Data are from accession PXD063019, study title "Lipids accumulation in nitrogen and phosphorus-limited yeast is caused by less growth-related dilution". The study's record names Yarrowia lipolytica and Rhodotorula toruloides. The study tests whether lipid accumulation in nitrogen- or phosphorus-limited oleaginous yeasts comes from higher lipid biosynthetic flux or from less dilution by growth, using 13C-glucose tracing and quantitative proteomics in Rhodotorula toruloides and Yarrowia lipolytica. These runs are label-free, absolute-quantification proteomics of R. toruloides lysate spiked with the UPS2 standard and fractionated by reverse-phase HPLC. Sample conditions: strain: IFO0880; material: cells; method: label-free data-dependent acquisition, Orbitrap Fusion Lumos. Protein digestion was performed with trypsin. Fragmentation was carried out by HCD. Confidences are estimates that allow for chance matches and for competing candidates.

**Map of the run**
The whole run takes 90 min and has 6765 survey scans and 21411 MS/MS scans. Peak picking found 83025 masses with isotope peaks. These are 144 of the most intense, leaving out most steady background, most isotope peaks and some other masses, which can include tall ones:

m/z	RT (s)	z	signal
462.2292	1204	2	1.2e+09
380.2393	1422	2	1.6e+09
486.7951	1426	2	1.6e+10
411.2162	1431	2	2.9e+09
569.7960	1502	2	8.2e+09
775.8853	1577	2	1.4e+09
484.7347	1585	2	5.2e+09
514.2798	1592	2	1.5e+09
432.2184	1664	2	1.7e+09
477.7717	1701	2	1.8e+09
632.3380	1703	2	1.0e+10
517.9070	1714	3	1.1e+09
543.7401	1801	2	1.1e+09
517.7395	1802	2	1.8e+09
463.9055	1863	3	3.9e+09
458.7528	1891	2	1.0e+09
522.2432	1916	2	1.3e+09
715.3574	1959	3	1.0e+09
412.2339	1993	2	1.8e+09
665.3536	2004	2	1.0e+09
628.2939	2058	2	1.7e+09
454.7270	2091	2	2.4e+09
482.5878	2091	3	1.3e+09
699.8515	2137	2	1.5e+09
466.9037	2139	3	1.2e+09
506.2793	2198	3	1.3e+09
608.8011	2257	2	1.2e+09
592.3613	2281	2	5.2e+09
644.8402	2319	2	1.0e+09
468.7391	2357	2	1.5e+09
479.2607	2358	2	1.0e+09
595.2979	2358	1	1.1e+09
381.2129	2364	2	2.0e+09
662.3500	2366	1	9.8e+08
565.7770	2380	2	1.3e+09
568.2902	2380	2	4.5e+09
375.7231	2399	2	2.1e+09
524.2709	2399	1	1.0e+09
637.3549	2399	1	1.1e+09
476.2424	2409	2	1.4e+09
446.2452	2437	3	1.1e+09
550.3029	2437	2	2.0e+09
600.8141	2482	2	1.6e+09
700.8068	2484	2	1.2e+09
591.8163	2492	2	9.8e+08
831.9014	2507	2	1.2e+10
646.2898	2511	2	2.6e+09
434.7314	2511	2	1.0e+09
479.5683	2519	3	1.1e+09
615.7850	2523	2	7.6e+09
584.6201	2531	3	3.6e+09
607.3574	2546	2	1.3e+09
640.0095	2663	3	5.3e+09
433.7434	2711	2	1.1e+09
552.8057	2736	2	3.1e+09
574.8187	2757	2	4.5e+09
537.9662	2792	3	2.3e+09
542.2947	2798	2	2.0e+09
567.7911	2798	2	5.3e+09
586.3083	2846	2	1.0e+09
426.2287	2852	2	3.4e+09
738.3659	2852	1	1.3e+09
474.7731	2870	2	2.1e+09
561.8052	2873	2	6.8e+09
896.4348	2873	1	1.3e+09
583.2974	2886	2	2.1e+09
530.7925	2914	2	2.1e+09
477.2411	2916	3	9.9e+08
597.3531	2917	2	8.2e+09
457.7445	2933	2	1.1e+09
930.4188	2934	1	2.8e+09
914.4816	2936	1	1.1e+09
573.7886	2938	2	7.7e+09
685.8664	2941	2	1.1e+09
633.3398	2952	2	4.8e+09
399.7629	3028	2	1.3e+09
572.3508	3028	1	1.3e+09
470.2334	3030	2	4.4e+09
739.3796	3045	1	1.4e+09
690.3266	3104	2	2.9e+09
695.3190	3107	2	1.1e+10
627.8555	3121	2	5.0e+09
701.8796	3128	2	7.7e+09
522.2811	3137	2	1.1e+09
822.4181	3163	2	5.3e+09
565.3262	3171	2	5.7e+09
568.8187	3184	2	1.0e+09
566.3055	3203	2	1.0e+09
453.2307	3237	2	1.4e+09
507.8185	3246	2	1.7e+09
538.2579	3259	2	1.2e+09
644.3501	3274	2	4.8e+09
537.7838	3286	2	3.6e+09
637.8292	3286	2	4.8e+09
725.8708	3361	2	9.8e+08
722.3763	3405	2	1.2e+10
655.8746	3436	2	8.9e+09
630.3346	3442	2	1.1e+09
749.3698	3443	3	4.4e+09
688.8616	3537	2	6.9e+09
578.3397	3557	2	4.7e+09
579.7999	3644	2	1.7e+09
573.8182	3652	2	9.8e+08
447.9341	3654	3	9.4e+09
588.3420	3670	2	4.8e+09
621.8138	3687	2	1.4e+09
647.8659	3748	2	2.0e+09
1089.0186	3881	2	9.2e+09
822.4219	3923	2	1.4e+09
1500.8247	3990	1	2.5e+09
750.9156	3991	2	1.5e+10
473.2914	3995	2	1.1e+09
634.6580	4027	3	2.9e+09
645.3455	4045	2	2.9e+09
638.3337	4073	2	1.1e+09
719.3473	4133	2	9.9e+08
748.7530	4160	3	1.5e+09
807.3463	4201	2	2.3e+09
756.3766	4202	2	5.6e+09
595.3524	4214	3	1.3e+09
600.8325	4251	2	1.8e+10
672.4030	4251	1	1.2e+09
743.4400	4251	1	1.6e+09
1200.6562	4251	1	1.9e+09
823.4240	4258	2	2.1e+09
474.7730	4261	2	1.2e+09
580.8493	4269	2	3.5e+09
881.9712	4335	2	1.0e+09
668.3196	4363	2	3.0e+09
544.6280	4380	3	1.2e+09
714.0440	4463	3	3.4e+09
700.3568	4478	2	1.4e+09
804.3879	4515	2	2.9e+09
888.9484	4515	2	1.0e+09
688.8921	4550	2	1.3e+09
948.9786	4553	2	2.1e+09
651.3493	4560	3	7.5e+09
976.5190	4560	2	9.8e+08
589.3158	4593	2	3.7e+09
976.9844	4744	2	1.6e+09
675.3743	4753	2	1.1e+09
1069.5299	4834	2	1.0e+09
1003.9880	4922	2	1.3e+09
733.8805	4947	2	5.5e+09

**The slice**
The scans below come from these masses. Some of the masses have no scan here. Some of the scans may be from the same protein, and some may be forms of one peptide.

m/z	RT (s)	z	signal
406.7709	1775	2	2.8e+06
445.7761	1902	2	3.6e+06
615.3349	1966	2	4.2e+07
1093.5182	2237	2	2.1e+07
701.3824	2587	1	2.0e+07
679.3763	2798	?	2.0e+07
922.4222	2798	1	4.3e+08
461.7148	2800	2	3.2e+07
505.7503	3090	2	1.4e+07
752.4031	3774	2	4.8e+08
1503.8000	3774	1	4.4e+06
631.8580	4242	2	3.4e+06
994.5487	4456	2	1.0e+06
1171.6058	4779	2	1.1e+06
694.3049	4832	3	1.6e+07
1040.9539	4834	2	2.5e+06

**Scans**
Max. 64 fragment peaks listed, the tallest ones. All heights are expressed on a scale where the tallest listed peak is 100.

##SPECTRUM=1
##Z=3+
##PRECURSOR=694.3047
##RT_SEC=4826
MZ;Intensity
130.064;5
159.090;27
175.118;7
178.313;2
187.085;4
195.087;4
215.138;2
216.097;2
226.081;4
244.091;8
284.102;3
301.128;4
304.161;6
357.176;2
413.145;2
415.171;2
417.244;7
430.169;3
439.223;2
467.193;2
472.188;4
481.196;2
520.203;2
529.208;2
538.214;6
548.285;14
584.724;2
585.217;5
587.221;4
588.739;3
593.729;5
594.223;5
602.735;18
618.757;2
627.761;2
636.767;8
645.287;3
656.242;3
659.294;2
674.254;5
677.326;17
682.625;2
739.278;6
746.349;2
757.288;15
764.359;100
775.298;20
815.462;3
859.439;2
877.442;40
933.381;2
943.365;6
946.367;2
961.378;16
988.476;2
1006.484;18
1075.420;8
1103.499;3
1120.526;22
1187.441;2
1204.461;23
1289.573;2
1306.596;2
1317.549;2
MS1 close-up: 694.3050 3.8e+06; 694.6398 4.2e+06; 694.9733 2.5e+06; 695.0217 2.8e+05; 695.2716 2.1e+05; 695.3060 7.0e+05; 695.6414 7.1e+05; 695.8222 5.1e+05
Possible sequences: {"GHGYGDSTWNEISEMLER": "firm"}
Annotated peaks: 159.090 is imm. W; 175.118 is y1; 195.087 is b2; 216.097 is internal NE-CO; 226.081 is internal NE-H2O; 244.091 is internal NE; 301.128 is internal WN; 304.161 is y2; 357.176 is internal NEI; 415.171 is b4; 417.244 is y3; 430.169 is internal WNE; 439.223 is y7 2+; 472.188 is b5; 481.196 is b9 2+; 529.208 is b10-H2O 2+; 538.214 is b10 2+; 548.285 is y4; 587.221 is b6; 593.729 is b11-H2O 2+; 594.223 is b11-NH3 2+; 602.735 is b11 2+; 645.287 is y10-NH3 2+; 656.242 is b7-H2O; 674.254 is b7; 677.326 is y5; 746.349 is y6-H2O; 757.288 is b8-H2O; 764.359 is y6; 775.298 is b8; 859.439 is y7-H2O; 877.442 is y7; 933.381 is a9; 943.365 is b9-H2O; 961.378 is b9; 988.476 is y8-H2O; 1006.484 is y8; 1075.420 is b10; 1103.499 is y9-NH3; 1120.526 is y9; 1187.441 is b11-NH3; 1204.461 is b11; 1289.573 is y10-NH3; 1306.596 is y10; 1317.549 is b12

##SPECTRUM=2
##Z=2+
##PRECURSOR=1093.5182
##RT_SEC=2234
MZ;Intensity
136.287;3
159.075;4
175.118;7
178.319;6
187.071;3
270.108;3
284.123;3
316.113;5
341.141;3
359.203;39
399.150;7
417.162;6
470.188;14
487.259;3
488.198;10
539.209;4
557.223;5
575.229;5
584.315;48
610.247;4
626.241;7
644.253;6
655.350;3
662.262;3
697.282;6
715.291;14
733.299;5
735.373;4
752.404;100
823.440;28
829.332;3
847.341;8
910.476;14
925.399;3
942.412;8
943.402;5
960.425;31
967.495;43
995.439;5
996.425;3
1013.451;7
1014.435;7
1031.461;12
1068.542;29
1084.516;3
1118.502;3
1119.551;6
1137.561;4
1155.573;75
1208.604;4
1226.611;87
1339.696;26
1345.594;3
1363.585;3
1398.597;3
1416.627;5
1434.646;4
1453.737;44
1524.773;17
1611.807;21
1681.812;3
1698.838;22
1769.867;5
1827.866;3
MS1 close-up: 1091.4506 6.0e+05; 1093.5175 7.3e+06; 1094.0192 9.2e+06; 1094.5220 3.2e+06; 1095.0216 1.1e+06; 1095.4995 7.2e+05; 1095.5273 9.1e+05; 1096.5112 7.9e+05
Possible sequences: {"DAETASSANLASTGSAPAPQPSR": "firm"}
Annotated peaks: 159.075 is a2; 175.118 is y1; 187.071 is b2; 316.113 is b3; 359.203 is y3; 399.150 is b4-H2O; 417.162 is b4; 470.188 is b5-H2O; 487.259 is y4; 488.198 is b5; 557.223 is b6-H2O; 575.229 is b6; 584.315 is y5; 644.253 is b7-H2O; 655.350 is y6; 662.262 is b7; 715.291 is b8-H2O; 733.299 is b8; 735.373 is y7-NH3; 752.404 is y7; 823.440 is y8; 829.332 is b9-H2O; 847.341 is b9; 910.476 is y9; 942.412 is b10-H2O; 943.402 is b10-NH3; 960.425 is b10; 967.495 is y10; 1013.451 is b11-H2O; 1014.435 is b11-NH3; 1031.461 is b11; 1068.542 is y11; 1084.516 is parent-H2O 2+; 1118.502 is b12; 1137.561 is y12-H2O; 1155.573 is y12; 1208.604 is y13-H2O; 1226.611 is y13; 1339.696 is y14; 1345.594 is b15-H2O; 1363.585 is b15; 1416.627 is b16-H2O; 1453.737 is y15; 1524.773 is y16; 1611.807 is y17; 1681.812 is y18-NH3; 1698.838 is y18; 1769.867 is y19

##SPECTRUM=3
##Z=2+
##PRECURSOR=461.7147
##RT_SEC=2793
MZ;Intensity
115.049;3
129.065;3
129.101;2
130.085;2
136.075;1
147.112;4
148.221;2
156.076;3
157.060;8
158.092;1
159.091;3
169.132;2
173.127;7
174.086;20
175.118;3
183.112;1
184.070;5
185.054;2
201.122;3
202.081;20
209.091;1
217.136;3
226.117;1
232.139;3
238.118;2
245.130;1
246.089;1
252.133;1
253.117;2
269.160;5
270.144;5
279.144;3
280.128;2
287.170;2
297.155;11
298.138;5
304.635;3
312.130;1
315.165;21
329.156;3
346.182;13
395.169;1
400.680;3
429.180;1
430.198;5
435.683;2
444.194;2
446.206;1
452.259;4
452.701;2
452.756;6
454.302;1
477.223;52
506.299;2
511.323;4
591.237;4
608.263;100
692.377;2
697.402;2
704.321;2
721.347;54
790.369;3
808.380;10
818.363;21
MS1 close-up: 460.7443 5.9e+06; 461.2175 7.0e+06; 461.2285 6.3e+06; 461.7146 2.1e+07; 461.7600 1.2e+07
Possible sequences: {"NSLMMNGR": "firm"}
Annotated peaks: 158.092 is y1-NH3; 173.127 is internal SL-CO; 174.086 is a2; 175.118 is y1; 183.112 is internal SL-H2O; 184.070 is b2-H2O; 185.054 is b2-NH3; 201.122 is internal SL; 202.081 is b2; 217.136 is internal LM-CO; 232.139 is y2; 245.130 is internal LM; 246.089 is internal MN; 287.170 is a3; 297.155 is b3-H2O; 298.138 is b3-NH3; 304.635 is y5 2+; 315.165 is b3; 329.156 is y3-NH3; 346.182 is y3; 429.180 is b4-NH3; 446.206 is b4; 477.223 is y4; 591.237 is y5-NH3; 608.263 is y5; 704.321 is y6-NH3; 721.347 is y6; 790.369 is y7-H2O; 808.380 is y7

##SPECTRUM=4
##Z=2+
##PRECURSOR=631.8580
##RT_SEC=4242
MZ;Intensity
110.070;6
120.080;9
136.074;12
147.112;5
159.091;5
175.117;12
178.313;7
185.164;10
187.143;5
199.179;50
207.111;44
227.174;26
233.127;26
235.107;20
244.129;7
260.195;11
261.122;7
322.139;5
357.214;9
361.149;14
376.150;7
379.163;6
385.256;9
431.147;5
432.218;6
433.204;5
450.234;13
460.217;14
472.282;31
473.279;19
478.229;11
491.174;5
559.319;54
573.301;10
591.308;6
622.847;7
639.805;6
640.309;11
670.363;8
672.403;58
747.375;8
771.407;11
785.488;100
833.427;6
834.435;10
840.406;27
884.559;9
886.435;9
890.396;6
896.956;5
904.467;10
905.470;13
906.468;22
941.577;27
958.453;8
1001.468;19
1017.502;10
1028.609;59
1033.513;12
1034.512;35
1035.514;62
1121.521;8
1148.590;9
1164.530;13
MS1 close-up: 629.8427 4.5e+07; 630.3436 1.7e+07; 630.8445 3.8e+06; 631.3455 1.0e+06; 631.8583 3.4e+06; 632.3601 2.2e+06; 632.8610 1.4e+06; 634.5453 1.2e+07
Possible sequences: {"SFSGVLLSSPIR": "firm"}
Annotated peaks: 120.080 is imm. F; 175.117 is y1; 199.179 is internal LL-CO; 207.111 is a2; 227.174 is internal LL; 235.107 is b2; 244.129 is internal SGV; 322.139 is b3; 357.214 is internal SGVL; 361.149 is b4-H2O; 379.163 is b4; 385.256 is y3; 450.234 is a5; 460.217 is b5-H2O; 472.282 is y4; 478.229 is b5; 559.319 is y5; 573.301 is b6-H2O; 591.308 is b6; 622.847 is parent-H2O 2+; 672.403 is y6; 785.488 is y7; 884.559 is y8; 941.577 is y9; 1028.609 is y10

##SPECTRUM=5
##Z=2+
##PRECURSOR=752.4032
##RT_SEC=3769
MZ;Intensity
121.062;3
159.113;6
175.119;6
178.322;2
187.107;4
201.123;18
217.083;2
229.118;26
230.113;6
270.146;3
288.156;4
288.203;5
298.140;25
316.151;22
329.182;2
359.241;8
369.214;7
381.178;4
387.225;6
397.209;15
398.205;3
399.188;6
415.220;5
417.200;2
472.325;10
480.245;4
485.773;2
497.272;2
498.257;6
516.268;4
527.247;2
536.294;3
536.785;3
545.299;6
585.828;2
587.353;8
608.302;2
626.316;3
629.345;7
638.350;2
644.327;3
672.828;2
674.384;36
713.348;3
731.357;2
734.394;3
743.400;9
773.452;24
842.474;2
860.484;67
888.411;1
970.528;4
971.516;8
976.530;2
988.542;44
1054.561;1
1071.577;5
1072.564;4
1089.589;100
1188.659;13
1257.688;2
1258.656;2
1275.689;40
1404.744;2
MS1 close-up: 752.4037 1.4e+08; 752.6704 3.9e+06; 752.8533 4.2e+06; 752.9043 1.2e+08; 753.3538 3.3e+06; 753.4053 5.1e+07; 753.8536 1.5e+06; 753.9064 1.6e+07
Possible sequences: {"VESVTQSVSDLALR": "firm"}
Annotated peaks: 159.113 is internal SV-CO; 175.119 is y1; 187.107 is internal SV; 201.123 is a2; 217.083 is internal ES; 229.118 is b2; 230.113 is internal TQ; 288.156 is a3; 288.203 is y2; 298.140 is b3-H2O; 316.151 is b3; 329.182 is internal VTQ; 359.241 is y3; 387.225 is a4; 397.209 is b4-H2O; 415.220 is b4; 417.200 is internal ESVT; 472.325 is y4; 485.773 is y9-H2O 2+; 498.257 is b5-H2O; 516.268 is b5; 536.294 is y10-H2O 2+; 536.785 is y10-NH3 2+; 545.299 is y10 2+; 585.828 is y11-H2O 2+; 587.353 is y5; 626.316 is b6-H2O; 629.345 is y12-H2O 2+; 638.350 is y12 2+; 644.327 is b6; 674.384 is y6; 713.348 is b7-H2O; 731.357 is b7; 743.400 is parent-H2O 2+; 773.452 is y7; 842.474 is y8-H2O; 860.484 is y8; 970.528 is y9-H2O; 971.516 is y9-NH3; 988.542 is y9; 1071.577 is y10-H2O; 1072.564 is y10-NH3; 1089.589 is y10; 1188.659 is y11; 1257.688 is y12-H2O; 1258.656 is y12-NH3; 1275.689 is y12; 1404.744 is y13

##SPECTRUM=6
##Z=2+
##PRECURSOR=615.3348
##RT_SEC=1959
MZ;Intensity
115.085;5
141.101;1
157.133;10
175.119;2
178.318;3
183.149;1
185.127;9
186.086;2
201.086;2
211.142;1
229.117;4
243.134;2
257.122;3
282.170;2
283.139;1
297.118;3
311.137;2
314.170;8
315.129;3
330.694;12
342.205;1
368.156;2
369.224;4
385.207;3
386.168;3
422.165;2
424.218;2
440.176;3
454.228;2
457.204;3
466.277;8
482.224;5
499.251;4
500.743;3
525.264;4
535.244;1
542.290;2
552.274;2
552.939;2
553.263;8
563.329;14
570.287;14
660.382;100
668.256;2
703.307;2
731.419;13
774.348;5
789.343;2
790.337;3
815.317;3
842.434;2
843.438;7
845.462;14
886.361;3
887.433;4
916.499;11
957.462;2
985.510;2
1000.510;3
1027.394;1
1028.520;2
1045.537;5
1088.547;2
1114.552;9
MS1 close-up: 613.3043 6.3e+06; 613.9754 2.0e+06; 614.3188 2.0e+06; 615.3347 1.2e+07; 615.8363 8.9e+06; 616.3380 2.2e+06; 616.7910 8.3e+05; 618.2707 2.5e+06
Possible sequences: {"ALEANAPPPPPR": "firm"}
Annotated peaks: 157.133 is a2; 175.119 is y1; 185.127 is b2; 186.086 is internal AN; 201.086 is internal EA; 243.134 is internal LE; 257.122 is internal ANA; 283.139 is internal NAP; 297.118 is internal EAN-H2O; 314.170 is b3; 315.129 is internal EAN; 330.694 is y6 2+; 369.224 is y3; 385.207 is b4; 386.168 is internal EANA; 466.277 is y4; 482.224 is b5-NH3; 499.251 is b5; 542.290 is a6; 552.274 is b6-H2O; 553.263 is b6-NH3; 563.329 is y5; 570.287 is b6; 660.382 is y6; 731.419 is y7; 843.438 is b9-H2O; 845.462 is y8; 916.499 is y9; 1028.520 is y10-NH3; 1045.537 is y10
Another precursor seems to contribute: VEIIANDQGNR, 2+, precursor 614.82. Ions: 229.117 is b2; 342.205 is b3; 703.307 is y6; 774.348 is y7; 887.433 is y8; 1000.510 is y9

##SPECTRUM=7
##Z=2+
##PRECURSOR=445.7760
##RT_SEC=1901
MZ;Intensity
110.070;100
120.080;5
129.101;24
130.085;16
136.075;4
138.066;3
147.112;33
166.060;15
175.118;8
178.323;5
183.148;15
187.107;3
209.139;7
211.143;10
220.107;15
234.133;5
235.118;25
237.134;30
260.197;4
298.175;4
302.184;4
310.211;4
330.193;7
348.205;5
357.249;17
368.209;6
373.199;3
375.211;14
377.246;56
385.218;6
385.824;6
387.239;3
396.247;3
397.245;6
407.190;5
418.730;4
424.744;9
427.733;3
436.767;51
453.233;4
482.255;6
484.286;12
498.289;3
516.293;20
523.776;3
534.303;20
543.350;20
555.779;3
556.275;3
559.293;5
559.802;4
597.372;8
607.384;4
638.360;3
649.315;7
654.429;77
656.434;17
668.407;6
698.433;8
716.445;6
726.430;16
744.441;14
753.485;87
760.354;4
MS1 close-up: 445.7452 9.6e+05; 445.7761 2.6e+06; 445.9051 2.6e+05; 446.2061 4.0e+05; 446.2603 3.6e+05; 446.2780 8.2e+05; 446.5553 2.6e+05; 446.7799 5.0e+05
Possible sequences: {"HPIVSPLK": "firm"}
Annotated peaks: 110.070 is imm. H; 129.101 is y1-H2O; 130.085 is y1-NH3; 147.112 is y1; 183.148 is internal PI-CO; 187.107 is internal VS; 211.143 is internal PI; 235.118 is b2; 260.197 is y2; 298.175 is internal SPL; 310.211 is internal PIV; 330.193 is b3-H2O; 348.205 is b3; 357.249 is y3; 377.246 is y7 2+; 397.245 is internal PIVS; 436.767 is parent-H2O 2+; 516.293 is b5-H2O; 534.303 is b5; 543.350 is y5; 607.384 is internal PIVSPL; 656.434 is y6; 716.445 is a7; 726.430 is b7-H2O; 744.441 is b7; 753.485 is y7

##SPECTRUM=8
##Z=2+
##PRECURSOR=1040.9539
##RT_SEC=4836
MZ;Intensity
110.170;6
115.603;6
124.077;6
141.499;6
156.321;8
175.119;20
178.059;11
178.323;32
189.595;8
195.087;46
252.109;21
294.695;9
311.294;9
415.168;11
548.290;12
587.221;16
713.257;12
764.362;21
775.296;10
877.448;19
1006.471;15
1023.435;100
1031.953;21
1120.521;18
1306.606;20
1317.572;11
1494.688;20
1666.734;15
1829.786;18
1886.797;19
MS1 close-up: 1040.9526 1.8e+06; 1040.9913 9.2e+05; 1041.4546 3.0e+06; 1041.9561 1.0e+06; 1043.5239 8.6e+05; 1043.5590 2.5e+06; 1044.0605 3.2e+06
The same neutral mass as scan 1, in a different charge state and at about the same time. Shared peaks include that scan's b12, y1, y4, y6, y7, y8, y9 and y10.
Possible sequences: {"GHGYGDSTWNEISEMLER": "firm"}
Annotated peaks: 175.119 is y1; 195.087 is b2; 252.109 is b3; 415.168 is b4; 548.290 is y4; 587.221 is b6; 764.362 is y6; 775.296 is b8; 877.448 is y7; 1006.471 is y8; 1031.953 is parent-H2O 2+; 1120.521 is y9; 1306.606 is y10; 1317.572 is b12; 1494.688 is y12; 1666.734 is y14; 1829.786 is y15; 1886.797 is y16

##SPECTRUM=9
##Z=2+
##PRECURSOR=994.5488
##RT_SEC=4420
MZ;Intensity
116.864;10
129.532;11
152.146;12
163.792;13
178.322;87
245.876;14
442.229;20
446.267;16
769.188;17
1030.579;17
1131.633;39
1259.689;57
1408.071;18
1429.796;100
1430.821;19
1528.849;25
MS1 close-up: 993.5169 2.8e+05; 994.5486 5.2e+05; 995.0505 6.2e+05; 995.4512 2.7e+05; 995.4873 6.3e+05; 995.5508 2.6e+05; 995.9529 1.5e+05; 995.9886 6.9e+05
Possible sequences: {"LGSTTVGIQTSEGVVLAVEK": "good"}
Annotated peaks: 442.229 is b5-H2O; 446.267 is y4; 1030.579 is y10; 1131.633 is y11; 1259.689 is y12; 1429.796 is y14; 1528.849 is y15

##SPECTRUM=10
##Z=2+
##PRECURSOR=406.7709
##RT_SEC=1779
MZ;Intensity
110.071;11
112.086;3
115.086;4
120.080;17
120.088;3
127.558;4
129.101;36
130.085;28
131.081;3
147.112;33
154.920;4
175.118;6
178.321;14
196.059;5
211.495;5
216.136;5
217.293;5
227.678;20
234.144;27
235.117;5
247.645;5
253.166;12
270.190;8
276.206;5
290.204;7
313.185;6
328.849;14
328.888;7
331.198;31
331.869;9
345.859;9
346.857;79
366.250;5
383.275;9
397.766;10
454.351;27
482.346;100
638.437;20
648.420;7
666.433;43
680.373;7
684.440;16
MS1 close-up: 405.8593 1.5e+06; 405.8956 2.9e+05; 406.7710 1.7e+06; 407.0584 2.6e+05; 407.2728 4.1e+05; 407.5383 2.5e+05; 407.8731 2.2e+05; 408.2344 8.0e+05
Possible sequences: {"IRLVPSK": "fair"}
Annotated peaks: 112.086 is imm. R-NH3; 129.101 is y1-H2O; 130.085 is y1-NH3; 147.112 is y1; 216.136 is y2-H2O; 234.144 is y2; 253.166 is b2-NH3; 270.190 is b2; 290.204 is b5 2+; 313.185 is y3-H2O; 331.198 is y3; 366.250 is b3-NH3; 383.275 is b3; 397.766 is parent-H2O 2+; 454.351 is a4; 482.346 is b4; 638.437 is a6; 648.420 is b6-H2O; 666.433 is b6

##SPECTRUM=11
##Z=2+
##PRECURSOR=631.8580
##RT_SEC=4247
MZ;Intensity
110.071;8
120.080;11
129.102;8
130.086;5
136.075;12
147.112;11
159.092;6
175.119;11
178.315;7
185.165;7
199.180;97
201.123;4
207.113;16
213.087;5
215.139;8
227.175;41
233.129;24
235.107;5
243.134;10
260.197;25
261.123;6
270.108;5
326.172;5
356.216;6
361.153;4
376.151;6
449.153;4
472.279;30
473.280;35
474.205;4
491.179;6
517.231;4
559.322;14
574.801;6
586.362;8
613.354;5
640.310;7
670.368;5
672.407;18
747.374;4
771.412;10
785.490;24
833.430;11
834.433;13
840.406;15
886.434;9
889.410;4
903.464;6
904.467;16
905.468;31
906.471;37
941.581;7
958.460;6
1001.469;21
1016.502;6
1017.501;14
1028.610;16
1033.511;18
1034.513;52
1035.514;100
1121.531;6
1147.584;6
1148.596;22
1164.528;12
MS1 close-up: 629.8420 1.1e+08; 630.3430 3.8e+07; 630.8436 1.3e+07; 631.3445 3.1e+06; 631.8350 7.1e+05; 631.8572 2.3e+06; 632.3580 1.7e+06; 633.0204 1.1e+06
The same precursor as scan 4 and at about the same time. Shared peaks include scan 4's b2, y1, y5, y6, y7, y9 and y10.
Possible sequences: {"SFSGVLLSSPIR": "good"}
Annotated peaks: 120.080 is imm. F; 175.119 is y1; 207.113 is a2; 235.107 is b2; 361.153 is b4-H2O; 559.322 is y5; 672.407 is y6; 785.490 is y7; 941.581 is y9; 1028.610 is y10

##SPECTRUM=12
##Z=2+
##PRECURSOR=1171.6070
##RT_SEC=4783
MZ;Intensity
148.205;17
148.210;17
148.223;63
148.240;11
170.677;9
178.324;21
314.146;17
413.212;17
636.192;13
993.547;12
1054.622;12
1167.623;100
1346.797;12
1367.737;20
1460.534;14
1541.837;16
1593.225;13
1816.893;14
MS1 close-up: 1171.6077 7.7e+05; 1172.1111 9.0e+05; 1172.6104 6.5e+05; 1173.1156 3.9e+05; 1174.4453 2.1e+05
Possible sequences: {"ANQVLSSTSSSLPSLSSTFSTLK": "tentative"}
Annotated peaks: 314.146 is b3; 413.212 is b4; 1167.623 is y11; 1367.737 is y13; 1816.893 is y18

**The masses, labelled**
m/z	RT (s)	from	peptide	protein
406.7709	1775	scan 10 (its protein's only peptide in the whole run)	IRLVPSK (uncertain)	Glycosyltransferase family 17 protein (A0A2T0A6Y4), if the peptide is right (rests on one peptide)
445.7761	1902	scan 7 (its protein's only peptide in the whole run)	HPIVSPLK	Endonuclease/exonuclease/phosphatase (A0A2T0AH83) (rests on one peptide)
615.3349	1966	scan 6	ALEANAPPPPPR	Tubulin gamma chain (A0A0K3CD16)
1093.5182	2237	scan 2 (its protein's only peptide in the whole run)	DAETASSANLASTGSAPAPQPSR	Sensitive to high expression protein 9, mitochondrial (A0A2T0AHZ4) (rests on one peptide)
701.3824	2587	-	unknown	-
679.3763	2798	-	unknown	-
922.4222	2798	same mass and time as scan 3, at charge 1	NSLMMNGR	40S ribosomal protein s5 (A0A511KD00)
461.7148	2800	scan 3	NSLMMNGR	40S ribosomal protein s5 (A0A511KD00)
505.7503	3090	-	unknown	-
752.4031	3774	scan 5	VESVTQSVSDLALR	Proteasome subunit alpha type (A0A061ASZ8)
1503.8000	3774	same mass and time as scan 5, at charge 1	VESVTQSVSDLALR	Proteasome subunit alpha type (A0A061ASZ8)
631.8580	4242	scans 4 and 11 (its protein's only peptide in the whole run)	SFSGVLLSSPIR	RHTO0S06e03268g1_1 (A0A061AWL1) (rests on one peptide)
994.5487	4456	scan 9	LGSTTVGIQTSEGVVLAVEK	Proteasome subunit alpha type (A0A061ASZ8)
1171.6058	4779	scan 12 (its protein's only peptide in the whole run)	ANQVLSSTSSSLPSLSSTFSTLK (uncertain)	Acyl-CoA dehydrogenase/oxidase, N-terminal and middle domain-containing protein (A0A0K3C5B5), if the peptide is right (rests on one peptide)
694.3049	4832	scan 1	GHGYGDSTWNEISEMLER	Tubulin gamma chain (A0A0K3CD16)
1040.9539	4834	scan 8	GHGYGDSTWNEISEMLER	Tubulin gamma chain (A0A0K3CD16)

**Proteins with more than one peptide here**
- Scans 1, 6 and 8: 2 peptides of Tubulin gamma chain (FGENESH: predicted gene_4.114, A0A0K3CD16). These scans cover residues 133-150 and 406-417 of its 505 residues.
- Scans 5 and 9: 2 peptides of Proteasome subunit alpha type (FGENESH: predicted gene_12.150, A0A061ASZ8). These scans cover residues 33-52 and 109-122 of its 244 residues.